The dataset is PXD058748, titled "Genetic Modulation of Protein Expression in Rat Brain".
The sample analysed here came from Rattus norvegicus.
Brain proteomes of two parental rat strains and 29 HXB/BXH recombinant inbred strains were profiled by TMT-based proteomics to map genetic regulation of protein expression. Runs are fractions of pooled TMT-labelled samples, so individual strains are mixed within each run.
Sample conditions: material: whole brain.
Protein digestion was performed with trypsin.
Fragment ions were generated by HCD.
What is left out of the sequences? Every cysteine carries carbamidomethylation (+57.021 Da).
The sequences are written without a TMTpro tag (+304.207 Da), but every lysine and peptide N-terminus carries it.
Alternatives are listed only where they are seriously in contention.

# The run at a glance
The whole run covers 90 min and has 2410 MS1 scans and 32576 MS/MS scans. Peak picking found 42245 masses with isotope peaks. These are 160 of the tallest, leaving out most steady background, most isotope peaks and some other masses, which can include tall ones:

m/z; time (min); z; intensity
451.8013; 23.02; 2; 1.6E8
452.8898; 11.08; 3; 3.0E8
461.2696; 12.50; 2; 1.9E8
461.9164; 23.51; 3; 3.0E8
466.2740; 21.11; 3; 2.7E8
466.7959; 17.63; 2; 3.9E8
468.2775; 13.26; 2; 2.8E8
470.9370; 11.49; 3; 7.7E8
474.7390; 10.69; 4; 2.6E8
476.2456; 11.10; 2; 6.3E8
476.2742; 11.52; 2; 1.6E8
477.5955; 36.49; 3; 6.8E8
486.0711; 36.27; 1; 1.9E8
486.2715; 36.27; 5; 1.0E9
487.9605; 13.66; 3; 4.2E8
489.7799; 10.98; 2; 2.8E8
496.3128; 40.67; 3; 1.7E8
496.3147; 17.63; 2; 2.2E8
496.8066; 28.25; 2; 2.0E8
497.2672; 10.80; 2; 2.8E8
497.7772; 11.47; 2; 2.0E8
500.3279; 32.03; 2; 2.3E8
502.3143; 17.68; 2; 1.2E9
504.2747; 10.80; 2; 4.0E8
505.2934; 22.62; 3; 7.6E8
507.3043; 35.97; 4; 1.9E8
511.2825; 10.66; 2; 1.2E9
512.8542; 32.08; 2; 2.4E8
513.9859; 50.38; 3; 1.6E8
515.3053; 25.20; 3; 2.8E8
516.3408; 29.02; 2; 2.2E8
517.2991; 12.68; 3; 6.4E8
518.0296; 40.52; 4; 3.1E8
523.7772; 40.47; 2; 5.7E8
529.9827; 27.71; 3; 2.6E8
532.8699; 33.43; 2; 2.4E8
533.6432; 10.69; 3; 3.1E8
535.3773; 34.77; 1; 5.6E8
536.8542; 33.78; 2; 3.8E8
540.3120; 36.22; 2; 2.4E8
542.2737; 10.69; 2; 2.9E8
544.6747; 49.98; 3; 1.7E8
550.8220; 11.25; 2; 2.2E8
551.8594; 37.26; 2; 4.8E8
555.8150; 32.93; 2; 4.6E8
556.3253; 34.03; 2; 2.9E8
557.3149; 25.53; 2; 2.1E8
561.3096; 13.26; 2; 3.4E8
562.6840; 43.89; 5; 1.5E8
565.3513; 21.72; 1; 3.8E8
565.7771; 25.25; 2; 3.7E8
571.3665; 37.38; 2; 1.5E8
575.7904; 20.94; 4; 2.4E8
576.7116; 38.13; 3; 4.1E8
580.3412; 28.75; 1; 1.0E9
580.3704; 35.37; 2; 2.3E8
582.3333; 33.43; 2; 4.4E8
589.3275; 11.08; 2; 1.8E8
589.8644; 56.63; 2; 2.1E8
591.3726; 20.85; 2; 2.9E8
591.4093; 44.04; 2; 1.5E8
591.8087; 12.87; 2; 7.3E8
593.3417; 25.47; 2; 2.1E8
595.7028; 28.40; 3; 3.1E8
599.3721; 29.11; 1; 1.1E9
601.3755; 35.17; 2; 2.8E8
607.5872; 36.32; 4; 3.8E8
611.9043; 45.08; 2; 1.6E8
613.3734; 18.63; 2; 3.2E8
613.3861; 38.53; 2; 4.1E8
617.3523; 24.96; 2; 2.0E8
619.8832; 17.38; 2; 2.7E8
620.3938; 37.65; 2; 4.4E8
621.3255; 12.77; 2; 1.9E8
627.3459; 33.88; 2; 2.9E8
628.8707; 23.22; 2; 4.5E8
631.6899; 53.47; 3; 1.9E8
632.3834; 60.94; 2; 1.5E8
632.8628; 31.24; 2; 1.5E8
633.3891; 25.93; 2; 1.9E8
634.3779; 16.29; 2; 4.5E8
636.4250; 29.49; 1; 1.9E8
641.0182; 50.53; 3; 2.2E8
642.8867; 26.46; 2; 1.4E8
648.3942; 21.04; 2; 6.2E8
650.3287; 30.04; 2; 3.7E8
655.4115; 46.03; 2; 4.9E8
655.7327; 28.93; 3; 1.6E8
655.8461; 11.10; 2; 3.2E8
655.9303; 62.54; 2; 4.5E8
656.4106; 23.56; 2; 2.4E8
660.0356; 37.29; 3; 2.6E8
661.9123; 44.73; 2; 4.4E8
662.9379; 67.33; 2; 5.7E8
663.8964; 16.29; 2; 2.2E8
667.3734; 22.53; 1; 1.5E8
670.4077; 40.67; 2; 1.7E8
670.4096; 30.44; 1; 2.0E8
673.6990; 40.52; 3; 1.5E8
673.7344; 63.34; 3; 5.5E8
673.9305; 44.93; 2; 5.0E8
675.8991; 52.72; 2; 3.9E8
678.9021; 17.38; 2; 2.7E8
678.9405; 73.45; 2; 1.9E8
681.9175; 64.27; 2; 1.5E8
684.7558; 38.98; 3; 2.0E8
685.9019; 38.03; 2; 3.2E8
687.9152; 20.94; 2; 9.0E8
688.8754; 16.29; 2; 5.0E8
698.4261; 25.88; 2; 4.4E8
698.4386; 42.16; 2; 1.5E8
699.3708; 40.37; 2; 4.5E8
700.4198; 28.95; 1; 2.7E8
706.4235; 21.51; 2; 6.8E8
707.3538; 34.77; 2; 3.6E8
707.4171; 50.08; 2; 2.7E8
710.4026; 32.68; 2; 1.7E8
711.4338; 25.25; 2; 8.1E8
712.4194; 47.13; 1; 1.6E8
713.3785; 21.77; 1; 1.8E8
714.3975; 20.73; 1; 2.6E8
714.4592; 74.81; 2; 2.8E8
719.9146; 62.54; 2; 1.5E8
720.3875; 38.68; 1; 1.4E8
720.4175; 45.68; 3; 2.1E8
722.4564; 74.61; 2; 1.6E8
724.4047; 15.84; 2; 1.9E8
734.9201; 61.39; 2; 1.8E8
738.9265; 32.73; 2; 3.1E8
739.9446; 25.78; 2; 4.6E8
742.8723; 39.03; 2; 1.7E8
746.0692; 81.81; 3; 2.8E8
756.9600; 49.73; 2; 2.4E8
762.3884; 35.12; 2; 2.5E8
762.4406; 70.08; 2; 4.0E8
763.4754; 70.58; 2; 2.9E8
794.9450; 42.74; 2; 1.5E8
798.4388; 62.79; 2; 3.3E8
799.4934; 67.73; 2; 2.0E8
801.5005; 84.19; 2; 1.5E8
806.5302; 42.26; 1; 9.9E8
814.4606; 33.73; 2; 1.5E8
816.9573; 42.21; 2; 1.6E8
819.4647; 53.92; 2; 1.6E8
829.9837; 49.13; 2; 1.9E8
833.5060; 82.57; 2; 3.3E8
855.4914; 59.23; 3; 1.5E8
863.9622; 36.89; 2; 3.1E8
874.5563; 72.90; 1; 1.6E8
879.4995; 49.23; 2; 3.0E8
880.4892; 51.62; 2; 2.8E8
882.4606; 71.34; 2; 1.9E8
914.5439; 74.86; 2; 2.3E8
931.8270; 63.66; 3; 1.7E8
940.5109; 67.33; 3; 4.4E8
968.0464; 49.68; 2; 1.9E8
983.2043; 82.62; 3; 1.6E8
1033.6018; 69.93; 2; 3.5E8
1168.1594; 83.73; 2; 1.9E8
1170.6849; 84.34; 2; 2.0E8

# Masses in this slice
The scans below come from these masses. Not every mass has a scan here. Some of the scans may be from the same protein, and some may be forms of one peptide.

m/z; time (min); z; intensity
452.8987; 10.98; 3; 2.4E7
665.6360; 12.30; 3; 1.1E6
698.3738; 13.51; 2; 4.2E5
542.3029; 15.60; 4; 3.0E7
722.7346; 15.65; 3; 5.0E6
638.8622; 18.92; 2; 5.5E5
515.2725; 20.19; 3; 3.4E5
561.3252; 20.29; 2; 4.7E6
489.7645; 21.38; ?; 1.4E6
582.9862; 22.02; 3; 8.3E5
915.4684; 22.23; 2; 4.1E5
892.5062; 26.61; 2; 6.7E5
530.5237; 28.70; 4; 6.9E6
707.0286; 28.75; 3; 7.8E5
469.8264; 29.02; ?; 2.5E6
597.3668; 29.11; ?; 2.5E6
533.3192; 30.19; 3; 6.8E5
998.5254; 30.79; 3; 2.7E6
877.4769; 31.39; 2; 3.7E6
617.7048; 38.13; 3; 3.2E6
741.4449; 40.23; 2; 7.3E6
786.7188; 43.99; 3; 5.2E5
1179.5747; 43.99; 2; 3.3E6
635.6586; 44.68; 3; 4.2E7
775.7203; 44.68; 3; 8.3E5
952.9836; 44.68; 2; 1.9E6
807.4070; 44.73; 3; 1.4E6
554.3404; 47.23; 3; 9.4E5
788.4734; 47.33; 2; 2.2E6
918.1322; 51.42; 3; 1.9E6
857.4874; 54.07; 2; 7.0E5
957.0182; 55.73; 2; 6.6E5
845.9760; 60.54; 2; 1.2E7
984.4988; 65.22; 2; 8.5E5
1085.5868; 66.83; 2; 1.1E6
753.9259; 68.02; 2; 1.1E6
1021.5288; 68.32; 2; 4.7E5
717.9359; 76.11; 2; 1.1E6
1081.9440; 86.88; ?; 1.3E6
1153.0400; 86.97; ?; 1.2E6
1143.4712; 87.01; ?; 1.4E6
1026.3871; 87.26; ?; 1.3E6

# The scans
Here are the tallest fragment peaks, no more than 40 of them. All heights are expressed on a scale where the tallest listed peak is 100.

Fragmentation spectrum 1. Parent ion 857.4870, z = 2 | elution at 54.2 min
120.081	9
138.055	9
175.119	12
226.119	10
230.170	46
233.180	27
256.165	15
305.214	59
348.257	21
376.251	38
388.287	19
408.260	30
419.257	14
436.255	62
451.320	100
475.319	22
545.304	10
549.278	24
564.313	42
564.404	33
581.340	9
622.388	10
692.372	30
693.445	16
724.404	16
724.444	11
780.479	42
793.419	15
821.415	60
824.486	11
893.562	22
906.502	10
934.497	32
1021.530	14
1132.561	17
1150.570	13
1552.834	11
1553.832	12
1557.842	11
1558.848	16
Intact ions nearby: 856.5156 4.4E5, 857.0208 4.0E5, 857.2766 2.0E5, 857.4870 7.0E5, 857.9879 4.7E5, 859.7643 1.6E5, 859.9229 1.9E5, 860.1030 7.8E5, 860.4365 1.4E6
Proposed peptide: MQQEISELK (0.99)
What each peak is:
| m/z | ion |
|---|---|
| 451.320 | y1 |
| 436.255 | b1 |
| 821.415 | b4 |
| 305.214 | cleaved tag |
| 564.313 | b2 |
| 780.479 | y4 |
| 564.404 | y2 |
| 934.497 | b5 |
| 692.372 | b3 |
| 408.260 | a1 |
| 893.562 | y5 |
| 1132.561 | b7-H2O |
| 693.445 | y3 |
| 793.419 | a4 |
| 1021.530 | b6 |
| 1150.570 | b7 |
| 906.502 | a5 |

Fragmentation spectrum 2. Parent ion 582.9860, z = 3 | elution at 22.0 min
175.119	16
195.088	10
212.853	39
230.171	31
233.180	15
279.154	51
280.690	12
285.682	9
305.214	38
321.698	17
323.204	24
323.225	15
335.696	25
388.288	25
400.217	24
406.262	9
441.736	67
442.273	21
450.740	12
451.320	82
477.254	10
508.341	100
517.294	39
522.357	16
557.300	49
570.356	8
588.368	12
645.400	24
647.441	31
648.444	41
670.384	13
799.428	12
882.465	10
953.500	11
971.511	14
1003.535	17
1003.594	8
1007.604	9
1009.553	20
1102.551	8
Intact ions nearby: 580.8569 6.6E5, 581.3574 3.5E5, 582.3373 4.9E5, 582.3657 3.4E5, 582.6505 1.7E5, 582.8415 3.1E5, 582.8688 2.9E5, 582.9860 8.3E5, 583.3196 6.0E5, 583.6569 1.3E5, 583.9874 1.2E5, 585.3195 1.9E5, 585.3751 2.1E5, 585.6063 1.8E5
Proposed peptide: HDLETAMHGK (0.99)
What each peak is:
| m/z | ion |
|---|---|
| 508.341 | y2 |
| 451.320 | y1 |
| 441.736 | b5-H2O(2+) |
| 279.154 | b2(2+) |
| 557.300 | b2 |
| 305.214 | cleaved tag |
| 335.696 | b3(2+) |
| 323.204 | y3(2+) |
| 645.400 | y3 |
| 400.217 | b4(2+) |
| 442.273 | b1 |
| 971.511 | b6 |
| 670.384 | b3 |
| 450.740 | b5(2+) |
| 799.428 | b4 |
| 953.500 | b6-H2O |
| 195.088 | int HG |
| 477.254 | b6-H2O(2+) |
| 882.465 | b5-H2O |
| 1102.551 | b7 |

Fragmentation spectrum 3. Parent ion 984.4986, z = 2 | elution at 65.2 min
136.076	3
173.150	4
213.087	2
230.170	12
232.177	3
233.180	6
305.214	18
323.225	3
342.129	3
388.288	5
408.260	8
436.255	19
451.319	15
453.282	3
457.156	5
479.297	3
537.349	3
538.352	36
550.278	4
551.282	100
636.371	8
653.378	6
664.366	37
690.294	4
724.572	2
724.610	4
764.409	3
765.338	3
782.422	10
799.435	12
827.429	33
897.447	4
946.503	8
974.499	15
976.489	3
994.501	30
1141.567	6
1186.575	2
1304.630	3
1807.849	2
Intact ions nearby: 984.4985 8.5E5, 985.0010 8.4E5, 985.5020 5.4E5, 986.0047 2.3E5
Proposed peptide: MDIYFPDEDSK (0.99)
What each peak is:
| m/z | ion |
|---|---|
| 551.282 | b2 |
| 664.366 | b3 |
| 538.352 | y2 |
| 827.429 | b4 |
| 994.501 | y6 |
| 436.255 | b1 |
| 305.214 | cleaved tag |
| 974.499 | b5 |
| 451.319 | y1 |
| 799.435 | a4 |
| 782.422 | y4 |
| 408.260 | a1 |
| 636.371 | a3 |
| 946.503 | a5 |
| 1141.567 | y7 |
| 653.378 | y3 |
| 457.156 | int PDED |
| 897.447 | y5 |
| 136.076 | imm Y |
| 764.409 | y4-H2O |
| 976.489 | y6-H2O |
| 1304.630 | y8 |
| 342.129 | int PDE |
| 213.087 | int PD |
| 1186.575 | b7 |

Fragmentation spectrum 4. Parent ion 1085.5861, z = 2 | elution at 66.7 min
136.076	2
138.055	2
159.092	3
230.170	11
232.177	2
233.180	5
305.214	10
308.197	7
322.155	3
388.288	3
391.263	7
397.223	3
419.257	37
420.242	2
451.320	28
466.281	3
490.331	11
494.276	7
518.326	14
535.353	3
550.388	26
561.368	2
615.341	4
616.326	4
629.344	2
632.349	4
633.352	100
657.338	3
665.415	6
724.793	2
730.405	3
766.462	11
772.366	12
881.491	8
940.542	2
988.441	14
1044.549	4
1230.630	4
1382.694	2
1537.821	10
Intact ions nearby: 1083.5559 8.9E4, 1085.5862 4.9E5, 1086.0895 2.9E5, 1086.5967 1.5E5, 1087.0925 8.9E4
Proposed peptide: NVDPPIWYDTDVK (0.99)
What each peak is:
| m/z | ion |
|---|---|
| 633.352 | b3 |
| 419.257 | b1 |
| 451.320 | y1 |
| 550.388 | y2 |
| 518.326 | b2 |
| 772.366 | int PPIWYD |
| 766.462 | y4 |
| 490.331 | a2 |
| 305.214 | cleaved tag |
| 1537.821 | y10 |
| 881.491 | y5 |
| 308.197 | int PPI |
| 494.276 | int PPIW |
| 391.263 | a1 |
| 665.415 | y3 |
| 616.326 | b3-NH3 |
| 1044.549 | y6 |
| 1230.630 | y7 |
| 615.341 | b3-H2O |
| 159.092 | imm W |
| 397.223 | int PIW |
| 730.405 | b4 |
| 657.338 | int PPIWY |
| 136.076 | imm Y |
| 940.542 | b6 |

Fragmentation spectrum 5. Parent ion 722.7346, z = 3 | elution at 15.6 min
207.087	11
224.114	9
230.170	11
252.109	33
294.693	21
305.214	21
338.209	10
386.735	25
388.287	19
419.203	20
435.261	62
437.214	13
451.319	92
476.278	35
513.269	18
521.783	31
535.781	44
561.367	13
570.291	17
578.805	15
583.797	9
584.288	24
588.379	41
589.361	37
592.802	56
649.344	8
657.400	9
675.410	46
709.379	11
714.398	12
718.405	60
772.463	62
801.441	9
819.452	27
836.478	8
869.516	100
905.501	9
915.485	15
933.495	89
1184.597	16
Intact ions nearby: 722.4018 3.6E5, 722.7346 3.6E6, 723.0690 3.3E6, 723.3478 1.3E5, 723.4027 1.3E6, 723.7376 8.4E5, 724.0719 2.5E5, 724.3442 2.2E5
Proposed peptide: GNIETNHNLPPSHK (0.99)
What each peak is:
| m/z | ion |
|---|---|
| 869.516 | y5 |
| 451.319 | y1 |
| 933.495 | b6 |
| 772.463 | y4 |
| 435.261 | y5(2+) |
| 718.405 | b4 |
| 592.802 | b8(2+) |
| 675.410 | y3 |
| 535.781 | b7(2+) |
| 588.379 | y2 |
| 589.361 | b3 |
| 476.278 | b2 |
| 252.109 | int NH |
| 819.452 | b5 |
| 386.735 | y4(2+) |
| 584.288 | b8-NH3(2+) |
| 294.693 | y2(2+) |
| 305.214 | cleaved tag |
| 419.203 | int PPSH |
| 1184.597 | b8 |
| 915.485 | b6-H2O |
| 561.367 | a3 |
| 338.209 | y3(2+) |
| 224.114 | int NH-CO |
| 657.400 | y3-H2O |
| 905.501 | a6 |
| 801.441 | b5-H2O |
| 583.797 | b8-H2O(2+) |
| 649.344 | b9(2+) |

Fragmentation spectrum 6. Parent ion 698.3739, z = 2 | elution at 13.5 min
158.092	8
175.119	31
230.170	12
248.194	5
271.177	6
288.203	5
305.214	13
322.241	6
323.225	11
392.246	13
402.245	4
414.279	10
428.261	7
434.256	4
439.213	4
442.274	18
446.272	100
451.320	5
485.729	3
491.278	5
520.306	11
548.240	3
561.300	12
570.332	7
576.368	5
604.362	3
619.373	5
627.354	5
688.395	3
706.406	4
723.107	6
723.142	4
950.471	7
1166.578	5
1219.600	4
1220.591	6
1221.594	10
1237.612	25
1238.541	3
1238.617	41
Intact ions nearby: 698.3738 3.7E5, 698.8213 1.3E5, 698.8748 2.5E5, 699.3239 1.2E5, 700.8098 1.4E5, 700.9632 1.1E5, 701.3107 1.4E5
Proposed peptide: SQVSEDGTLR (0.99)
What each peak is:
| m/z | ion |
|---|---|
| 446.272 | y4 |
| 175.119 | y1 |
| 392.246 | b1 |
| 305.214 | cleaved tag |
| 561.300 | y5 |
| 520.306 | b2 |
| 158.092 | y1-NH3 |
| 428.261 | y4-H2O |
| 950.471 | b6 |
| 271.177 | y2-NH3 |
| 288.203 | y2 |
| 619.373 | b3 |
| 706.406 | b4 |
| 688.395 | b4-H2O |

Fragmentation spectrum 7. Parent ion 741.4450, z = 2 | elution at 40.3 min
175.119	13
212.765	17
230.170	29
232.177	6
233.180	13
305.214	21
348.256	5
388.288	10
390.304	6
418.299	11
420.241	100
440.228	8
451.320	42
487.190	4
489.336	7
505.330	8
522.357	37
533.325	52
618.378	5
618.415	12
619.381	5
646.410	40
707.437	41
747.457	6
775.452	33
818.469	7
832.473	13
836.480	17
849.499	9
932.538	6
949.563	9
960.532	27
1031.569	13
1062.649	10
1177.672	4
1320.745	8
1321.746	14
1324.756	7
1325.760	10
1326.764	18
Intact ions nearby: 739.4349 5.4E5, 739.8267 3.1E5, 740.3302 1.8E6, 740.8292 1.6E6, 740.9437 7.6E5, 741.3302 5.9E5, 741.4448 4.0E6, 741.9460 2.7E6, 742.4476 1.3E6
Proposed peptide: DLLEGQAK (0.99)
What each peak is:
| m/z | ion |
|---|---|
| 420.241 | b1 |
| 533.325 | b2 |
| 451.320 | y1 |
| 707.437 | y4 |
| 646.410 | b3 |
| 522.357 | y2 |
| 775.452 | b4 |
| 960.532 | b6 |
| 305.214 | cleaved tag |
| 836.480 | y5 |
| 832.473 | b5 |
| 1031.569 | b7 |
| 618.415 | a3 |
| 1062.649 | y7 |
| 949.563 | y6 |
| 505.330 | a2 |
| 818.469 | y5-H2O |
| 747.457 | a4 |
| 932.538 | y6-NH3 |

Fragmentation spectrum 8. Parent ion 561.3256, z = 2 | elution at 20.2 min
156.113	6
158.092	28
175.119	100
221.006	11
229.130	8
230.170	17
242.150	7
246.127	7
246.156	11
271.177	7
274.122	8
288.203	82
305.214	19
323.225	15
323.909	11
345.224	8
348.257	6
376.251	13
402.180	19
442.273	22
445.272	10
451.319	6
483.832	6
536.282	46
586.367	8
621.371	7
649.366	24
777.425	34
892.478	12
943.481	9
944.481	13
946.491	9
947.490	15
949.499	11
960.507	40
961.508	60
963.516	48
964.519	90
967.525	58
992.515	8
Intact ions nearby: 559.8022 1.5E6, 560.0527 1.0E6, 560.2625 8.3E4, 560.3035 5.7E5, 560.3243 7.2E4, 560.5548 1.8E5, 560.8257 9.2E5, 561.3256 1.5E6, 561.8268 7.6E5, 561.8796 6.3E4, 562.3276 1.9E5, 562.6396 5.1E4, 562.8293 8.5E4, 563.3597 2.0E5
Proposed peptide: ACLQVAR (0.98)
What each peak is:
| m/z | ion |
|---|---|
| 175.119 | y1 |
| 536.282 | b2 |
| 777.425 | b4 |
| 158.092 | y1-NH3 |
| 649.366 | b3 |
| 305.214 | cleaved tag |
| 402.180 | int CLQ |
| 376.251 | b1 |
| 246.156 | y2 |
| 229.130 | y2-NH3 |
| 586.367 | y5 |
| 345.224 | y3 |
| 621.371 | a3 |
| 348.257 | a1 |

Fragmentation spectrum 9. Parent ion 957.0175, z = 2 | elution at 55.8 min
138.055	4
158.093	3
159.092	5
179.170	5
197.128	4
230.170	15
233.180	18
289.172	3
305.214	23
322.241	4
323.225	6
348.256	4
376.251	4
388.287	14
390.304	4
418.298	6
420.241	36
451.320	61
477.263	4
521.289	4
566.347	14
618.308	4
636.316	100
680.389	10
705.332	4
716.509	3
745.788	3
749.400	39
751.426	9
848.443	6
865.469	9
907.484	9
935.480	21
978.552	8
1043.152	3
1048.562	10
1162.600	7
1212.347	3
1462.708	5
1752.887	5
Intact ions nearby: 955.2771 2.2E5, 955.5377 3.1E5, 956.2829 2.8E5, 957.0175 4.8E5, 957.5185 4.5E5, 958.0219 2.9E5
Proposed peptide: DTDIWLNANDK (0.99)
What each peak is:
| m/z | ion |
|---|---|
| 636.316 | b3 |
| 451.320 | y1 |
| 749.400 | b4 |
| 420.241 | b1 |
| 305.214 | cleaved tag |
| 935.480 | b5 |
| 566.347 | y2 |
| 680.389 | y3 |
| 1048.562 | b6 |
| 865.469 | y5 |
| 751.426 | y4 |
| 907.484 | a5 |
| 978.552 | y6 |
| 1162.600 | b7 |
| 848.443 | y5-NH3 |
| 159.092 | imm W |
| 1462.708 | b10 |
| 618.308 | b3-H2O |
| 521.289 | b2 |

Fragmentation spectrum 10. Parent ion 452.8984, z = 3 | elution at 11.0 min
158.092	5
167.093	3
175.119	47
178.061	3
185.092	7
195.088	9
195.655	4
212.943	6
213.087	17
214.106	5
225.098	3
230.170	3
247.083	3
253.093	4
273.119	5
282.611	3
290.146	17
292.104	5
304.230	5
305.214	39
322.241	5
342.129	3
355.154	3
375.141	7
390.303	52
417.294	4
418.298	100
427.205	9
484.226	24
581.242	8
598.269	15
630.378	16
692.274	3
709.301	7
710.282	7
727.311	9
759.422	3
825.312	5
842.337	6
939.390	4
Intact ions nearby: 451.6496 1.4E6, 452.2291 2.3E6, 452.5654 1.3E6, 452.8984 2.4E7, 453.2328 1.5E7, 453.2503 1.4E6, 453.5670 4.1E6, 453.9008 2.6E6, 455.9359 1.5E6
Proposed peptide: IPDENGHDR (0.99)
What each peak is:
| m/z | ion |
|---|---|
| 418.298 | b1 |
| 390.303 | a1 |
| 175.119 | y1 |
| 305.214 | cleaved tag |
| 484.226 | y4 |
| 290.146 | y2 |
| 213.087 | int PD |
| 630.378 | b3 |
| 598.269 | y5 |
| 427.205 | y3 |
| 727.311 | y6 |
| 195.088 | int GH |
| 581.242 | y5-NH3 |
| 185.092 | int PD-CO |
| 709.301 | y6-H2O |
| 710.282 | y6-NH3 |
| 842.337 | y7 |
| 158.092 | y1-NH3 |
| 273.119 | y2-NH3 |
| 825.312 | y7-NH3 |
| 214.106 | y3(2+) |
| 253.093 | int HD |
| 939.390 | y8 |
| 342.129 | int PDE |
| 759.422 | b4 |
| 225.098 | int HD-CO |
| 167.093 | int GH-CO |
| 355.154 | y6-H2O(2+) |

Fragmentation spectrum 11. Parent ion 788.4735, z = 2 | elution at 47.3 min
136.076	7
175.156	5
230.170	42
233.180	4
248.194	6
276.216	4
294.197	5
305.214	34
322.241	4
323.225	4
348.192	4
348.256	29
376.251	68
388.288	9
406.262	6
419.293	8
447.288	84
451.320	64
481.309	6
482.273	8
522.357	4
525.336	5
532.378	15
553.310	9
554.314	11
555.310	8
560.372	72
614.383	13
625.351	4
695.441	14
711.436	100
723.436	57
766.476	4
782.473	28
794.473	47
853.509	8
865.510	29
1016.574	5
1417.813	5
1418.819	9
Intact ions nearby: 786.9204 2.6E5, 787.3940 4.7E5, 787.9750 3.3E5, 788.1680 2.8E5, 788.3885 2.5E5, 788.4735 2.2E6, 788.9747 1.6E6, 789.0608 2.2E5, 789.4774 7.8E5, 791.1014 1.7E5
Proposed peptide: AALYAAPYK (0.99)
What each peak is:
| m/z | ion |
|---|---|
| 711.436 | y3 |
| 447.288 | b2 |
| 560.372 | b3 |
| 376.251 | b1 |
| 451.320 | y1 |
| 723.436 | b4 |
| 794.473 | b5 |
| 305.214 | cleaved tag |
| 865.510 | b6 |
| 348.256 | a1 |
| 782.473 | y4 |
| 532.378 | a3 |
| 695.441 | a4 |
| 614.383 | y2 |
| 419.293 | a2 |
| 853.509 | y5 |
| 136.076 | imm Y |
| 1016.574 | y6 |
| 766.476 | a5 |
| 348.192 | int ALY |

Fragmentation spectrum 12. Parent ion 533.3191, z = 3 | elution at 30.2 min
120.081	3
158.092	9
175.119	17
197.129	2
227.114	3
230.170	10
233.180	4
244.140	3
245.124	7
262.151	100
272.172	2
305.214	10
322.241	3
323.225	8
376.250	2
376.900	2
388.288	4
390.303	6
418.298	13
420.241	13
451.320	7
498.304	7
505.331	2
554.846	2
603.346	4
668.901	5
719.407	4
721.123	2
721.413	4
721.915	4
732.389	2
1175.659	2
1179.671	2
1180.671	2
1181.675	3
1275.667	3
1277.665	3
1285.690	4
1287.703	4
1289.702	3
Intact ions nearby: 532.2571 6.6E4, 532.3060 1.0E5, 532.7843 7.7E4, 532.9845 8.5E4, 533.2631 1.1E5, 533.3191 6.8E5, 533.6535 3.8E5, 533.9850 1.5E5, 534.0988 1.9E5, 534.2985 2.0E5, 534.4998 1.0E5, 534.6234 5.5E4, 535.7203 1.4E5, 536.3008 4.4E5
Proposed peptide: KEELLDSR (0.99)
What each peak is:
| m/z | ion |
|---|---|
| 262.151 | y2 |
| 175.119 | y1 |
| 305.214 | cleaved tag |
| 158.092 | y1-NH3 |
| 245.124 | y2-NH3 |
| 498.304 | b3(2+) |
| 668.901 | b6(2+) |
| 603.346 | y5 |
| 244.140 | y2-H2O |
| 732.389 | y6 |
| 554.846 | b4(2+) |

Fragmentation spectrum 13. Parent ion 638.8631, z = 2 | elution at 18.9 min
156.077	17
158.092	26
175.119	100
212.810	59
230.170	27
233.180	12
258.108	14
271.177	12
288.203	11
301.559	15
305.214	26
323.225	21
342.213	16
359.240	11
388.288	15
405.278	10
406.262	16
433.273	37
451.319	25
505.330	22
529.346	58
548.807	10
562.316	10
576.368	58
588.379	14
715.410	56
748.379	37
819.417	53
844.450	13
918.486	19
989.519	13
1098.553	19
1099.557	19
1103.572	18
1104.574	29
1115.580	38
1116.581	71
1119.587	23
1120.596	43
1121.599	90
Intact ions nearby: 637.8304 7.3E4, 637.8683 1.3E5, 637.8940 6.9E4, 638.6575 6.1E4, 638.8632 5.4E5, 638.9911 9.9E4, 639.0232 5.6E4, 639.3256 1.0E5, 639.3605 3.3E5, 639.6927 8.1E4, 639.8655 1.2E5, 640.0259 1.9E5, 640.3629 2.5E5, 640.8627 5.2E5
Proposed peptide: QEGEAVALR (0.99)
What each peak is:
| m/z | ion |
|---|---|
| 175.119 | y1 |
| 529.346 | y5 |
| 715.410 | y7 |
| 819.417 | b5 |
| 433.273 | b1 |
| 748.379 | b4 |
| 305.214 | cleaved tag |
| 158.092 | y1-NH3 |
| 918.486 | b6 |
| 342.213 | y3-NH3 |
| 258.108 | int GEA |
| 989.519 | b7 |
| 844.450 | y8 |
| 271.177 | y2-NH3 |
| 359.240 | y3 |
| 288.203 | y2 |
| 562.316 | b2 |
| 405.278 | a1 |

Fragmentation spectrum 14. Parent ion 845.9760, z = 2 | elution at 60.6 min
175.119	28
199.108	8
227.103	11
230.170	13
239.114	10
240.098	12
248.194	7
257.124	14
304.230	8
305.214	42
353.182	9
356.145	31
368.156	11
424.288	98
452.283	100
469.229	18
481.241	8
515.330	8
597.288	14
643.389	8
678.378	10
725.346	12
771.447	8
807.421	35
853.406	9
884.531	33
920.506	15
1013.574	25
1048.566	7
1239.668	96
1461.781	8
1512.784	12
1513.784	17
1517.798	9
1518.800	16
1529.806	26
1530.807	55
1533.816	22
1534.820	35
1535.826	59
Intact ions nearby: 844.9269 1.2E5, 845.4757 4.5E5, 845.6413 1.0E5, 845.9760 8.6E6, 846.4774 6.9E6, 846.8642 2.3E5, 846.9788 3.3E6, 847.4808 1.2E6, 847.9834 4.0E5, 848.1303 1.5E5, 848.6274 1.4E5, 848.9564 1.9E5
Proposed peptide: FPEEIQQQIVR (0.99)
What each peak is:
| m/z | ion |
|---|---|
| 452.283 | b1 |
| 424.288 | a1 |
| 1239.668 | y10 |
| 305.214 | cleaved tag |
| 807.421 | b4 |
| 884.531 | y7 |
| 356.145 | int PEE |
| 175.119 | y1 |
| 1013.574 | y8 |
| 469.229 | int PEEI |
| 920.506 | b5 |
| 597.288 | int PEEIQ |
| 257.124 | int QQ |
| 725.346 | int PEEIQQ |
| 227.103 | int PE |
| 678.378 | b3 |
| 199.108 | int PE-CO |
| 771.447 | y6 |
| 643.389 | y5 |
| 515.330 | y4 |
| 1048.566 | b6 |

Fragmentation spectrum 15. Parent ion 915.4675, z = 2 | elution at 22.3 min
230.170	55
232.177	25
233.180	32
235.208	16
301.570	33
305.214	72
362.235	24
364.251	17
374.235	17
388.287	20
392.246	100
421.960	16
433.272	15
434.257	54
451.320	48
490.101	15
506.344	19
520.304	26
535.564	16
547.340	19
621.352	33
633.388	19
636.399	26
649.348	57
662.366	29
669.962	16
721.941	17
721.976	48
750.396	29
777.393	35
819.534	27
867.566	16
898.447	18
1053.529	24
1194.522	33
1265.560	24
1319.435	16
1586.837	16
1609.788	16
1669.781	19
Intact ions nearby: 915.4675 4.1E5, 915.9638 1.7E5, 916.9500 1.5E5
Proposed peptide: ELDDCEQANK (0.99)
What each peak is:
| m/z | ion |
|---|---|
| 305.214 | cleaved tag |
| 434.257 | b1 |
| 451.320 | y1 |
| 777.393 | b4 |
| 1194.522 | b7 |
| 662.366 | b3 |
| 636.399 | y3 |
| 1265.560 | b8 |
| 1053.529 | y6 |
| 547.340 | b2 |

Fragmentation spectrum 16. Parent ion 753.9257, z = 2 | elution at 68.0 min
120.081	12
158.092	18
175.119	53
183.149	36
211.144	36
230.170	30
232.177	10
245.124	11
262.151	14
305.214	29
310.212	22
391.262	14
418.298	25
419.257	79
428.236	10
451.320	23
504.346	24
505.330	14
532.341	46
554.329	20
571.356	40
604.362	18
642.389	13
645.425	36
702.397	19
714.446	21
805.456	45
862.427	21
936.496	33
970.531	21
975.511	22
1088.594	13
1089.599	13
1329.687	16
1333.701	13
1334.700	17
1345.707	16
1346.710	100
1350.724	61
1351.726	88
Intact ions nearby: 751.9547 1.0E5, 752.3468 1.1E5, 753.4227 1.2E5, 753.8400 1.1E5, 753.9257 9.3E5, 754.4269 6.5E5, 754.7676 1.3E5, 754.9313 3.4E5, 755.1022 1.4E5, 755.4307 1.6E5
Proposed peptide: NILCMPIVSR (0.99)
What each peak is:
| m/z | ion |
|---|---|
| 419.257 | b1 |
| 175.119 | y1 |
| 532.341 | b2 |
| 805.456 | b4 |
| 571.356 | y5 |
| 183.149 | int PI-CO |
| 211.144 | int PI |
| 645.425 | b3 |
| 936.496 | b5 |
| 305.214 | cleaved tag |
| 504.346 | a2 |
| 310.212 | int PIV |
| 975.511 | y8 |
| 862.427 | y7 |
| 554.329 | y5-NH3 |
| 702.397 | y6 |
| 158.092 | y1-NH3 |
| 262.151 | y2 |
| 391.262 | a1 |
| 1089.599 | y9 M+1 |
| 1088.594 | y9 |
| 245.124 | y2-NH3 |

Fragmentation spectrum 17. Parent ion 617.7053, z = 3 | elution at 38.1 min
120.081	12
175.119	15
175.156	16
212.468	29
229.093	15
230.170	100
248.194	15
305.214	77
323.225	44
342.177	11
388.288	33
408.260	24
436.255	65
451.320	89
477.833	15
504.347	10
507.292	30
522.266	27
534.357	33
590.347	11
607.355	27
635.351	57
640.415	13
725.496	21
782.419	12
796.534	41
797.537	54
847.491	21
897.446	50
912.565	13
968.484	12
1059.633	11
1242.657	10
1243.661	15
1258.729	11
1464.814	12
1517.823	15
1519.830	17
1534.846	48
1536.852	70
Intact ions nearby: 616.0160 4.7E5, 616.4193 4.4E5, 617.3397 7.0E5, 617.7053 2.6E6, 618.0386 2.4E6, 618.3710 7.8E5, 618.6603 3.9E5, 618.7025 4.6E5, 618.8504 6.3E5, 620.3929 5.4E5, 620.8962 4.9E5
Proposed peptide: MAQFDAKK (0.99)
What each peak is:
| m/z | ion |
|---|---|
| 451.320 | y1 |
| 305.214 | cleaved tag |
| 436.255 | b1 |
| 635.351 | b3 |
| 897.446 | b5 |
| 507.292 | b2 |
| 607.355 | a3 |
| 408.260 | a1 |
| 477.833 | y3(2+) |
| 968.484 | b6 |
| 782.419 | b4 |
| 120.081 | imm F |

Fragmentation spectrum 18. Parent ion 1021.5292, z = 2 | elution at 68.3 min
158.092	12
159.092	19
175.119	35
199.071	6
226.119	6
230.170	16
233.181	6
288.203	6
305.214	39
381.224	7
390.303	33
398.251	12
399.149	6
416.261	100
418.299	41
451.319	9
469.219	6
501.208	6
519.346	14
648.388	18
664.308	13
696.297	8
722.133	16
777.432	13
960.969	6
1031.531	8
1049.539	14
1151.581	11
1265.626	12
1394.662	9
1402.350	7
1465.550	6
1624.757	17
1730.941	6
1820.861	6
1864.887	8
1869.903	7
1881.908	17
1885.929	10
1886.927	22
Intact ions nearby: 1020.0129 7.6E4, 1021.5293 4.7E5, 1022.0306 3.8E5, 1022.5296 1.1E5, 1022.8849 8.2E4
Proposed peptide: LTEENGTWYLDQIR (0.99)
What each peak is:
| m/z | ion |
|---|---|
| 416.261 | y3 |
| 418.299 | b1 |
| 305.214 | cleaved tag |
| 175.119 | y1 |
| 390.303 | a1 |
| 159.092 | imm W |
| 648.388 | b3 |
| 1624.757 | y13 |
| 1049.539 | b7 |
| 519.346 | b2 |
| 777.432 | b4 |
| 398.251 | y3-H2O |
| 1265.626 | y10 |
| 158.092 | y1-NH3 |
| 1151.581 | y9 |
| 1394.662 | y11 |
| 1031.531 | b7-H2O |
| 288.203 | y2 |

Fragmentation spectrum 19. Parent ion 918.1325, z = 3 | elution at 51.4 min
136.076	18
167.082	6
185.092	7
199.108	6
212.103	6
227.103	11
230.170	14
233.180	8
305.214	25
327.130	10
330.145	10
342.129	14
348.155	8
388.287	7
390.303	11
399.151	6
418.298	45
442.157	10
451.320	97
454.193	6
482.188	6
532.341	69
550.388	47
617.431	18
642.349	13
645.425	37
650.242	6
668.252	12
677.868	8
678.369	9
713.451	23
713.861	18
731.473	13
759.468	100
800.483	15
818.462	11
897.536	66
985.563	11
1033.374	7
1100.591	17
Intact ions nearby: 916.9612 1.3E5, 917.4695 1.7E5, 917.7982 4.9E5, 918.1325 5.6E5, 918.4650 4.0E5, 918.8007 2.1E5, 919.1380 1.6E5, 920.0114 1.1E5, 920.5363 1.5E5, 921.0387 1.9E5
Proposed peptide: LNINPEDGM[+15.9949]ADYSDPSYVK (0.90)
What each peak is:
| m/z | ion |
|---|---|
| 759.468 | b4 |
| 451.320 | y1 |
| 532.341 | b2 |
| 897.536 | y5 |
| 550.388 | y2 |
| 418.298 | b1 |
| 645.425 | b3 |
| 305.214 | cleaved tag |
| 713.451 | y3 |
| 617.431 | a3 |
| 136.076 | imm Y |
| 1100.591 | b7 |
| 800.483 | y4 |
| 342.129 | int PED |
| 731.473 | a4 |
| 390.303 | a1 |
| 227.103 | int PE |
| 985.563 | b6 |
| 330.145 | int PSY-H2O |
| 348.155 | int PSY |
| 185.092 | int PS |
| 167.082 | int PS-H2O |
| 212.103 | int NP |
| 399.151 | int PEDG |
| 199.108 | int PE-CO |

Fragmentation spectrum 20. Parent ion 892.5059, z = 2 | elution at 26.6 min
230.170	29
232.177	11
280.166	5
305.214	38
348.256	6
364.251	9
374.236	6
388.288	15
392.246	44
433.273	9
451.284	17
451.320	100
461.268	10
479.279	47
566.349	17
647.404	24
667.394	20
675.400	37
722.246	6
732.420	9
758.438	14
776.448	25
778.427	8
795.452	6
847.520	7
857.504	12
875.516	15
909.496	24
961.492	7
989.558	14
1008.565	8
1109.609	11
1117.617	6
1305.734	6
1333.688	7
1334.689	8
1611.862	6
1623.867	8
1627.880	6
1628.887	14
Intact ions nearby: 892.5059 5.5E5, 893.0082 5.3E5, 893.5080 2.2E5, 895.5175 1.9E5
Proposed peptide: SSPVTVNQTDK (0.99)
What each peak is:
| m/z | ion |
|---|---|
| 451.320 | y1 |
| 479.279 | b2 |
| 392.246 | b1 |
| 305.214 | cleaved tag |
| 675.400 | b4 |
| 776.448 | b5 |
| 647.404 | a4 |
| 909.496 | y5 |
| 667.394 | y3 |
| 451.284 | a2 |
| 566.349 | y2 |
| 875.516 | b6 |
| 758.438 | b5-H2O |
| 989.558 | b7 |
| 857.504 | b6-H2O |
| 1109.609 | y7 |
| 461.268 | b2-H2O |
| 364.251 | a1 |
| 778.427 | y4-NH3 |
| 1008.565 | y6 |
| 1334.689 | b10 M+1 |
| 1333.688 | b10 |
| 847.520 | a6 |
| 795.452 | y4 |
| 1305.734 | y9 |
| 1117.617 | b8 |

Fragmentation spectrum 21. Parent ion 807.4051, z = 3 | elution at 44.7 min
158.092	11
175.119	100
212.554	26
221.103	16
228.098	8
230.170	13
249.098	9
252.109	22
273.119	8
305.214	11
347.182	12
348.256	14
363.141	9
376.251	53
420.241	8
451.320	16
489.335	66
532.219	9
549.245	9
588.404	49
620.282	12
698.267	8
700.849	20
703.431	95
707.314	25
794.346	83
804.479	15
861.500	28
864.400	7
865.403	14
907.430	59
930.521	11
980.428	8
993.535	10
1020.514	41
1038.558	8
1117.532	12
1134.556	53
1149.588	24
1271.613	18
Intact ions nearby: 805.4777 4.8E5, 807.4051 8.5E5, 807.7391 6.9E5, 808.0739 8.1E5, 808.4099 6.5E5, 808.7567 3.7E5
Proposed peptide: ALVDTGCQHNLISSACVDR (0.99)
What each peak is:
| m/z | ion |
|---|---|
| 175.119 | y1 |
| 703.431 | b4 |
| 794.346 | y7 |
| 489.335 | b2 |
| 907.430 | y8 |
| 376.251 | b1 |
| 1134.556 | y10 |
| 588.404 | b3 |
| 1020.514 | y9 |
| 861.500 | b6 |
| 707.314 | y6 |
| 1149.588 | b8 |
| 252.109 | int HN |
| 700.849 | b10(2+) |
| 1271.613 | y11 |
| 804.479 | b5 |
| 348.256 | a1 |
| 1117.532 | y10-NH3 |
| 620.282 | y5 |
| 305.214 | cleaved tag |
| 158.092 | y1-NH3 |
| 549.245 | y4 |
| 532.219 | y4-NH3 |
| 273.119 | y2-NH3 |

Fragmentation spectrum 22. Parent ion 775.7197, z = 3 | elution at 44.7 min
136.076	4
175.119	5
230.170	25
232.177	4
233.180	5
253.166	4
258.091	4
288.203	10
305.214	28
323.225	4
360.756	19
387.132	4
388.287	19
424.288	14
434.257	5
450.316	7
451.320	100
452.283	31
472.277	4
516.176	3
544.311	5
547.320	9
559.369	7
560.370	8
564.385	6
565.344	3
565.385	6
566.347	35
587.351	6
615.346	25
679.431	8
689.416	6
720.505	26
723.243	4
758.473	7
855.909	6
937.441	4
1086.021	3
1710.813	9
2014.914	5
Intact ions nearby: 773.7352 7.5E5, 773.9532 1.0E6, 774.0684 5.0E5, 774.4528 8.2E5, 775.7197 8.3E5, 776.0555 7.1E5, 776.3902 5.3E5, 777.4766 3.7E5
Proposed peptide: FYPCEECAEDIRK (0.90)
What each peak is:
| m/z | ion |
|---|---|
| 451.320 | y1 |
| 452.283 | b1 |
| 305.214 | cleaved tag |
| 720.505 | y3 |
| 615.346 | b2 |
| 360.756 | y3(2+) |
| 424.288 | a1 |
| 1710.813 | y11 |
| 855.909 | y11(2+) |
| 587.351 | a2 |
| 136.076 | imm Y |
| 387.132 | int PCE |
| 937.441 | y12(2+) |
| 258.091 | int PC |
| 516.176 | int PCEE |

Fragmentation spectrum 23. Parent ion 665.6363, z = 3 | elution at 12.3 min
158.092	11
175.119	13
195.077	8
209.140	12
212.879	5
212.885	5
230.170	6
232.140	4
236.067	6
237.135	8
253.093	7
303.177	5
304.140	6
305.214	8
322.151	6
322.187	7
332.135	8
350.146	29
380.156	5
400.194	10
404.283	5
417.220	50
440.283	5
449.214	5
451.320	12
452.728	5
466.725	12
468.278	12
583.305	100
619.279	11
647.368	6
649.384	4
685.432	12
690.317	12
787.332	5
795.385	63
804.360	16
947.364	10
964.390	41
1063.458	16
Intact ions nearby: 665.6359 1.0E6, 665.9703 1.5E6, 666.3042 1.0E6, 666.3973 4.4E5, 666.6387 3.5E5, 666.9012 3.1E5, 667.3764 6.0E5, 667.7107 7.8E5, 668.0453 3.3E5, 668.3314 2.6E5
Proposed peptide: YDPDHVCNASDNAGR (0.99)
What each peak is:
| m/z | ion |
|---|---|
| 583.305 | b2 |
| 795.385 | b4 |
| 417.220 | y4 |
| 964.390 | y9 |
| 350.146 | int PDH |
| 1063.458 | y10 |
| 804.360 | y8 |
| 175.119 | y1 |
| 468.278 | b1 |
| 466.725 | b5(2+) |
| 690.317 | y7 |
| 209.140 | int HV-CO |
| 619.279 | y6 |
| 158.092 | y1-NH3 |
| 400.194 | y4-NH3 |
| 947.364 | y9-NH3 |
| 305.214 | cleaved tag |
| 237.135 | int HV |
| 253.093 | int DH |
| 787.332 | y8-NH3 |
| 303.177 | y3 |
| 440.283 | a1 |
| 449.214 | int PDHV |
| 232.140 | y2 |

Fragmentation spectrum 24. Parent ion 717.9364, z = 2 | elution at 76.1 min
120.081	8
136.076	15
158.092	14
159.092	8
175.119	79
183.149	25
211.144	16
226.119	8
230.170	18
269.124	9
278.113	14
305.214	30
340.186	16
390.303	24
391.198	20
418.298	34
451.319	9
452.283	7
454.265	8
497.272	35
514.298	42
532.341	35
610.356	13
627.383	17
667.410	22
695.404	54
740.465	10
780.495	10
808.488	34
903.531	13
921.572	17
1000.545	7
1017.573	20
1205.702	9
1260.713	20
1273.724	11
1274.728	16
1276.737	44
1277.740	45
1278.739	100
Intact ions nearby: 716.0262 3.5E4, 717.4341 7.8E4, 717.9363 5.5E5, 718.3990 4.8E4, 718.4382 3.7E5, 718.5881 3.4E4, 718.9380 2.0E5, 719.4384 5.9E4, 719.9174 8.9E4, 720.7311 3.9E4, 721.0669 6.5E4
Proposed peptide: LNYILPLER (0.99)
What each peak is:
| m/z | ion |
|---|---|
| 175.119 | y1 |
| 695.404 | b3 |
| 514.298 | y4 |
| 497.272 | y4-NH3 |
| 532.341 | b2 |
| 808.488 | b4 |
| 418.298 | b1 |
| 305.214 | cleaved tag |
| 183.149 | int LP-CO |
| 390.303 | a1 |
| 667.410 | a3 |
| 1017.573 | y8 |
| 391.198 | int NYI |
| 627.383 | y5 |
| 921.572 | b5 |
| 211.144 | int LP |
| 340.186 | int PLE |
| 136.076 | imm Y |
| 158.092 | y1-NH3 |
| 278.113 | int NY |
| 903.531 | y7 |
| 610.356 | y5-NH3 |
| 780.495 | a4 |
| 740.465 | y6 |
| 1000.545 | y8-NH3 |

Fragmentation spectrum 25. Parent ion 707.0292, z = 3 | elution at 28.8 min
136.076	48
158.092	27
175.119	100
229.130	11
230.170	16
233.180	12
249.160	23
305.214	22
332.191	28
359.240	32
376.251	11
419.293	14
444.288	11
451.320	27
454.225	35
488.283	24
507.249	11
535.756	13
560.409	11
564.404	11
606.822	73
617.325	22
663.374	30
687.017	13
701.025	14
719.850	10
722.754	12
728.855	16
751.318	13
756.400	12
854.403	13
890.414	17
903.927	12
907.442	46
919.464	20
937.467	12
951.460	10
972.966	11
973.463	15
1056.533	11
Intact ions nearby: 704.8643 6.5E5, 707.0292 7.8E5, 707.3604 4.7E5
Proposed peptide: RSDEDYLYREELAR (0.99)
What each peak is:
| m/z | ion |
|---|---|
| 175.119 | y1 |
| 606.822 | y9(2+) |
| 136.076 | imm Y |
| 907.442 | b5 |
| 454.225 | b5(2+) |
| 359.240 | y3 |
| 663.374 | b3 |
| 332.191 | b3(2+) |
| 158.092 | y1-NH3 |
| 488.283 | y4 |
| 617.325 | y5 |
| 305.214 | cleaved tag |
| 919.464 | y7-NH3 |
| 890.414 | b5-NH3 |
| 728.855 | y11(2+) |
| 701.025 | precursor-H2O(3+) |
| 535.756 | b6(2+) |
| 937.467 | b12(2+) |
| 756.400 | y6-NH3 |
| 229.130 | y2-NH3 |
| 719.850 | y11-H2O(2+) |

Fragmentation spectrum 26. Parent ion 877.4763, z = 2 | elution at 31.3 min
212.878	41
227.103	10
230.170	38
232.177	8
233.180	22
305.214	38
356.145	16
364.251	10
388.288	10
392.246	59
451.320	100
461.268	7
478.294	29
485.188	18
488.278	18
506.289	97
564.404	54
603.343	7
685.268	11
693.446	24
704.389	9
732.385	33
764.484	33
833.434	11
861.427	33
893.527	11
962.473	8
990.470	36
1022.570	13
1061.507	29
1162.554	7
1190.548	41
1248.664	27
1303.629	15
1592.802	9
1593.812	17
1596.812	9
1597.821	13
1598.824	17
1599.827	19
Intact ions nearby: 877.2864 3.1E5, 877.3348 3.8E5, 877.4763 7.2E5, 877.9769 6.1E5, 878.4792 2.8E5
Proposed peptide: SNPEEEAELK (0.99)
What each peak is:
| m/z | ion |
|---|---|
| 451.320 | y1 |
| 506.289 | b2 |
| 392.246 | b1 |
| 564.404 | y2 |
| 1190.548 | b8 |
| 305.214 | cleaved tag |
| 990.470 | b6 |
| 764.484 | y4 |
| 861.427 | b5 |
| 732.385 | b4 |
| 1061.507 | b7 |
| 478.294 | a2 |
| 1248.664 | y8 |
| 693.446 | y3 |
| 485.188 | int PEEE |
| 488.278 | b2-H2O |
| 356.145 | int PEE |
| 1303.629 | b9 |
| 1022.570 | y6 |
| 893.527 | y5 |
| 685.268 | int PEEEAE |
| 833.434 | a5 |
| 227.103 | int PE |
| 364.251 | a1 |
| 704.389 | a4 |
| 962.473 | a6 |
| 603.343 | b3 |
| 1162.554 | a8 |

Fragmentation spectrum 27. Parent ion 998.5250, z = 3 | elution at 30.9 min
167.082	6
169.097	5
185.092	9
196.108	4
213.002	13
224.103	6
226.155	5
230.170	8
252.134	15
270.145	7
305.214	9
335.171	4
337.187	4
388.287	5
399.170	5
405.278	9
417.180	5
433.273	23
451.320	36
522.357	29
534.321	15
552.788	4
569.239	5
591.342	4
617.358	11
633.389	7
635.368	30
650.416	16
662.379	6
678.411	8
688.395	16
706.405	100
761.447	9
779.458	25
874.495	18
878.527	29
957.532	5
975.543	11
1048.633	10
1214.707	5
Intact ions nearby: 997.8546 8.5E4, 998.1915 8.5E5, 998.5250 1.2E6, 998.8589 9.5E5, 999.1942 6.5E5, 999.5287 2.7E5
Proposed peptide: QTTAPATM[+15.9949]STAASGTTM[+15.9949]GLVEQAK (0.90)
What each peak is:
| m/z | ion |
|---|---|
| 706.405 | b4 |
| 451.320 | y1 |
| 635.368 | b3 |
| 522.357 | y2 |
| 878.527 | y5 |
| 779.458 | y4 |
| 433.273 | b1 |
| 874.495 | b6 |
| 650.416 | y3 |
| 688.395 | b4-H2O |
| 252.134 | int TAP-H2O |
| 534.321 | b2 |
| 975.543 | b7 |
| 617.358 | b3-H2O |
| 1048.633 | y7 |
| 305.214 | cleaved tag |
| 761.447 | y4-H2O |
| 405.278 | a1 |
| 678.411 | a4 |
| 633.389 | y3-NH3 |
| 270.145 | int TAP |
| 169.097 | int AP |
| 957.532 | b7-H2O |
| 417.180 | int PATM[+15.9949] |

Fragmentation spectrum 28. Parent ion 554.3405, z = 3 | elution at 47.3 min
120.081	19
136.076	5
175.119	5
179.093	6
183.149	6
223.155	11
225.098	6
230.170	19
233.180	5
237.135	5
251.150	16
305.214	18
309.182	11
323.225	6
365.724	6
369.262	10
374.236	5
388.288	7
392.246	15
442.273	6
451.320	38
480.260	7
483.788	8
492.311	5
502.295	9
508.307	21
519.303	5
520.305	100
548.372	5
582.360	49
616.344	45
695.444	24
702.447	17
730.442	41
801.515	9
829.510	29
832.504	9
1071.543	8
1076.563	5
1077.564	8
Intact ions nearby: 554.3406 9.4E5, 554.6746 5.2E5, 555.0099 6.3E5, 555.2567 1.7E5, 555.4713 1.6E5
Proposed peptide: SQPLVHLMK (0.99)
What each peak is:
| m/z | ion |
|---|---|
| 520.305 | b2 |
| 582.360 | y2 |
| 730.442 | b4 |
| 451.320 | y1 |
| 829.510 | b5 |
| 695.444 | y3 |
| 305.214 | cleaved tag |
| 702.447 | a4 |
| 251.150 | int HL |
| 392.246 | b1 |
| 223.155 | int HL-CO |
| 801.515 | a5 |
| 502.295 | b2-H2O |
| 832.504 | y4 |
| 483.788 | b6(2+) |
| 492.311 | a2 |
| 237.135 | int VH |

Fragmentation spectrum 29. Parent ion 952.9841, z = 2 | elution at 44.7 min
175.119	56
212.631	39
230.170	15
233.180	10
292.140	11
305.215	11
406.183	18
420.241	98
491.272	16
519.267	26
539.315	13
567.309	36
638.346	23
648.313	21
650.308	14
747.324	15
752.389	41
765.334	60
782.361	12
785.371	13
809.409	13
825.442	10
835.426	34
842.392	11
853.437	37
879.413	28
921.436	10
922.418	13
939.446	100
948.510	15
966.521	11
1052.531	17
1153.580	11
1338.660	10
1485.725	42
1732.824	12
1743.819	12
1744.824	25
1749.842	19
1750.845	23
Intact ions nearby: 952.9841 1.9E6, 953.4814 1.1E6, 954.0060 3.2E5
Proposed peptide: DFANTIPGHGGIMDR (0.99)
What each peak is:
| m/z | ion |
|---|---|
| 939.446 | y9 |
| 420.241 | b1 |
| 175.119 | y1 |
| 1485.725 | y14 |
| 752.389 | b4 |
| 853.437 | b5 |
| 567.309 | b2 |
| 835.426 | b5-H2O |
| 519.267 | int PGHGGI |
| 638.346 | b3 |
| 648.313 | y6 |
| 406.183 | int PGHGG |
| 1052.531 | y10 |
| 948.510 | b6-H2O |
| 539.315 | a2 |
| 922.418 | y9-NH3 |
| 785.371 | y7 |
| 842.392 | y8 |
| 966.521 | b6 |
| 1153.580 | y11 |
| 292.140 | int PGH |
| 305.215 | cleaved tag |
| 921.436 | y9-H2O |
| 825.442 | a5 |
| 1338.660 | y13 |

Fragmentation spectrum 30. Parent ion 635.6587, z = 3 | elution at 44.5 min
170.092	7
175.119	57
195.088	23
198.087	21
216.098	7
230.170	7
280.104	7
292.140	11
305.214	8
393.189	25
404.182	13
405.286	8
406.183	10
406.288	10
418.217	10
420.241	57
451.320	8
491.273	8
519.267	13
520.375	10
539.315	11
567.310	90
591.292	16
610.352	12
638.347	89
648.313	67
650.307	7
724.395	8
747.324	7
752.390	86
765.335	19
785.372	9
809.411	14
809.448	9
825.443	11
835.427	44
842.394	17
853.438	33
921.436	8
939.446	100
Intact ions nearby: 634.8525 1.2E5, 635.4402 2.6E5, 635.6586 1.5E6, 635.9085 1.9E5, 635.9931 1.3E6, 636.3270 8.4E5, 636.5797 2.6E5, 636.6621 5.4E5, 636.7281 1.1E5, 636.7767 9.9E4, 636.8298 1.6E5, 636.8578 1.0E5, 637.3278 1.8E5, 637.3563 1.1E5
Same neutral mass as scan 29, at another charge and at about the same time. The peaks in common include scan 29's b3, b4, b5, y1, y6, y7, y8 and y9.
Proposed peptide: DFANTIPGHGGIMDR (0.99)
What each peak is:
| m/z | ion |
|---|---|
| 939.446 | y9 |
| 567.310 | b2 |
| 638.347 | b3 |
| 752.390 | b4 |
| 648.313 | y6 |
| 175.119 | y1 |
| 420.241 | b1 |
| 835.427 | b5-H2O |
| 853.438 | b5 |
| 393.189 | y7(2+) |
| 195.088 | int GH |
| 198.087 | int NT-H2O |
| 842.394 | y8 |
| 591.292 | y5 |
| 519.267 | int PGHGGI |
| 610.352 | a3 |
| 825.443 | a5 |
| 292.140 | int PGH |
| 539.315 | a2 |
| 406.183 | int PGHGG |
| 785.372 | y7 |
| 724.395 | a4 |
| 305.214 | cleaved tag |
| 921.436 | y9-H2O |
| 216.098 | int NT |

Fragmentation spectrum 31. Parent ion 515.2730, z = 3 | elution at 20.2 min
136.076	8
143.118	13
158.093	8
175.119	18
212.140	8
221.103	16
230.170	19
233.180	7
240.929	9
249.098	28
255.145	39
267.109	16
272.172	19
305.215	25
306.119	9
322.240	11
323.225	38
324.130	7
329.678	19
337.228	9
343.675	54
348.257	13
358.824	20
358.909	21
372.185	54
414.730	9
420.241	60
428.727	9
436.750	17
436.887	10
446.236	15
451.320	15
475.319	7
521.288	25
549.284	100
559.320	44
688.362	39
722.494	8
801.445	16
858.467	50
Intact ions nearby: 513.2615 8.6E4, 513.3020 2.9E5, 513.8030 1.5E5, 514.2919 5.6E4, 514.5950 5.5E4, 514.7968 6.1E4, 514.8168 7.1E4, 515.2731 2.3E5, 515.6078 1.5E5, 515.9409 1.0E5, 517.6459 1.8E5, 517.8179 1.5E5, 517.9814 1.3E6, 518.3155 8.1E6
Proposed peptide: DEHGLELSSPR (0.99)
What each peak is:
| m/z | ion |
|---|---|
| 549.284 | b2 |
| 420.241 | b1 |
| 343.675 | b3(2+) |
| 372.185 | b4(2+) |
| 858.467 | y8 |
| 559.320 | y5 |
| 255.145 | y2-NH3 |
| 688.362 | y6 |
| 249.098 | int EH-H2O |
| 305.215 | cleaved tag |
| 521.288 | a2 |
| 272.172 | y2 |
| 175.119 | y1 |
| 267.109 | int EH |
| 801.445 | y7 |
| 446.236 | y4 |
| 306.119 | int EHG-H2O |
| 428.727 | b5(2+) |
| 158.093 | y1-NH3 |
| 324.130 | int EHG |

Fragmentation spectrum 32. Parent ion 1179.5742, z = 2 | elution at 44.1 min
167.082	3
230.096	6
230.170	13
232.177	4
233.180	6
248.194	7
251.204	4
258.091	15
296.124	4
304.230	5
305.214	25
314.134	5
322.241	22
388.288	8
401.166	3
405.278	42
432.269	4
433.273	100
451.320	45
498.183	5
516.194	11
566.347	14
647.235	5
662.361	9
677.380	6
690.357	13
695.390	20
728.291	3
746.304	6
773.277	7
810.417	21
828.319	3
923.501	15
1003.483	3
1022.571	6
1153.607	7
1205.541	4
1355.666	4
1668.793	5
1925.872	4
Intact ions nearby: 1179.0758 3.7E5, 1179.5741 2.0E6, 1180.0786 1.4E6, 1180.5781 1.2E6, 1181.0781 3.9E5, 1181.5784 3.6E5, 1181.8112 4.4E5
Proposed peptide: QPCPSESDMVIDEDK (0.99)
What each peak is:
| m/z | ion |
|---|---|
| 433.273 | b1 |
| 451.320 | y1 |
| 405.278 | a1 |
| 305.214 | cleaved tag |
| 810.417 | y4 |
| 695.390 | y3 |
| 923.501 | y5 |
| 258.091 | int PC |
| 566.347 | y2 |
| 690.357 | b3 |
| 516.194 | int PSESD |
| 662.361 | a3 |
| 1153.607 | y7 |
| 230.096 | int PC-CO |
| 677.380 | y3-H2O |
| 1022.571 | y6 |
| 647.235 | int PSESDM |
| 314.134 | int PSE |
| 1668.793 | y12 |
| 1925.872 | y14 |
| 1355.666 | y9 |
| 1205.541 | b8 |
| 296.124 | int PSE-H2O |
| 401.166 | int PSES |
| 1003.483 | b6 |

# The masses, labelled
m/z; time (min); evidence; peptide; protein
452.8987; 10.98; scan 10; IPDENGHDR; Ank2
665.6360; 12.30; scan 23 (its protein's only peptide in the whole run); YDPDHVCNASDNAGR; Selenoo (rests on one peptide)
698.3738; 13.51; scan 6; SQVSEDGTLR; Hid1
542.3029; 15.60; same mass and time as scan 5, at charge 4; GNIETNHNLPPSHK; a variant or close relative of Idh3g
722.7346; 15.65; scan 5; GNIETNHNLPPSHK; a variant or close relative of Idh3g
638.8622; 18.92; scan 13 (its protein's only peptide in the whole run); QEGEAVALR; Crocc (rests on one peptide)
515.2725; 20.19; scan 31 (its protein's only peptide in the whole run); DEHGLELSSPR; Chd2 (rests on one peptide)
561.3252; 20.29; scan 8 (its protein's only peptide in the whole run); ACLQVAR; Iah1 (rests on one peptide)
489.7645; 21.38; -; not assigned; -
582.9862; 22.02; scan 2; HDLETAMHGK; Clip2
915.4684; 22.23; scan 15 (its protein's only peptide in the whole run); ELDDCEQANK; Ero1b (rests on one peptide)
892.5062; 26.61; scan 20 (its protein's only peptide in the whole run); SSPVTVNQTDK; Nav3 (rests on one peptide)
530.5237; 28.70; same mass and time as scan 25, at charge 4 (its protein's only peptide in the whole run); RSDEDYLYREELAR; Por (rests on one peptide)
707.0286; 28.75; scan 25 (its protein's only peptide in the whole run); RSDEDYLYREELAR; Por (rests on one peptide)
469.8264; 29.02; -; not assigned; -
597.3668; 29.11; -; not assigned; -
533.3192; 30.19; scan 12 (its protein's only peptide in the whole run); KEELLDSR; Lrfn2 (rests on one peptide)
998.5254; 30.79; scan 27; QTTAPATM[+15.9949]STAASGTTM[+15.9949]GLVEQAK; Camk2b
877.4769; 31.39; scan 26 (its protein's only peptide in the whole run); SNPEEEAELK; Bag1 (rests on one peptide)
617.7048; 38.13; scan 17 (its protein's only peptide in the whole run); MAQFDAKK; Eef1g (rests on one peptide)
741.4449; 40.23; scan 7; DLLEGQAK; Dnajc19
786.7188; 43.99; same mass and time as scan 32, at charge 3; QPCPSESDMVIDEDK; Psip1
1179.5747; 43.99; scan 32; QPCPSESDMVIDEDK; Psip1
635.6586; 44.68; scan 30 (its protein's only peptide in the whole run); DFANTIPGHGGIMDR; Cds1 (or a close relative) (rests on one peptide)
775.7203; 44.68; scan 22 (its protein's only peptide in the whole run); FYPCEECAEDIRK; Gfer (rests on one peptide)
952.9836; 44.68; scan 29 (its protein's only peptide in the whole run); DFANTIPGHGGIMDR; Cds1 (or a close relative) (rests on one peptide)
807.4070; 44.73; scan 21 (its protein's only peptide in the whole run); ALVDTGCQHNLISSACVDR; Nrip3 (rests on one peptide)
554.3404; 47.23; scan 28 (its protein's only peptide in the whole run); SQPLVHLMK; Sec24b (rests on one peptide)
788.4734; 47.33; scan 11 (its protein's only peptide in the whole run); AALYAAPYK; GLTP (rests on one peptide)
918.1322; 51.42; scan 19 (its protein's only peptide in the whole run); LNINPEDGM[+15.9949]ADYSDPSYVK; Cdc5l (rests on one peptide)
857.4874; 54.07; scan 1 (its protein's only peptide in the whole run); MQQEISELK; Jakmip3 (rests on one peptide)
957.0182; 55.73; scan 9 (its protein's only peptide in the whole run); DTDIWLNANDK; Il33 (rests on one peptide)
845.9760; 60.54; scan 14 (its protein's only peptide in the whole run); FPEEIQQQIVR; Ap3s2 (rests on one peptide)
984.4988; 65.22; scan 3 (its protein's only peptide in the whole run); MDIYFPDEDSK; Afmid (rests on one peptide)
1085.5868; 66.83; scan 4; NVDPPIWYDTDVK; Hid1
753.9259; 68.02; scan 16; NILCMPIVSR; Pde10a
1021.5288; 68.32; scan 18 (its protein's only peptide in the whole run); LTEENGTWYLDQIR; Nat2 (or a close relative) (rests on one peptide)
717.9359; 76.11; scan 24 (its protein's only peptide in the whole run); LNYILPLER; Abca8a (rests on one peptide)
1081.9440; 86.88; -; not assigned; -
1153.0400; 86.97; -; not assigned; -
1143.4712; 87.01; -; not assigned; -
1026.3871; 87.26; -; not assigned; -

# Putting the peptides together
- Scans 4 and 6: 2 peptides of HID1 domain containing (Hid1, D4A0C3). These scans cover residues 630-639 and 769-781 of its 788 residues.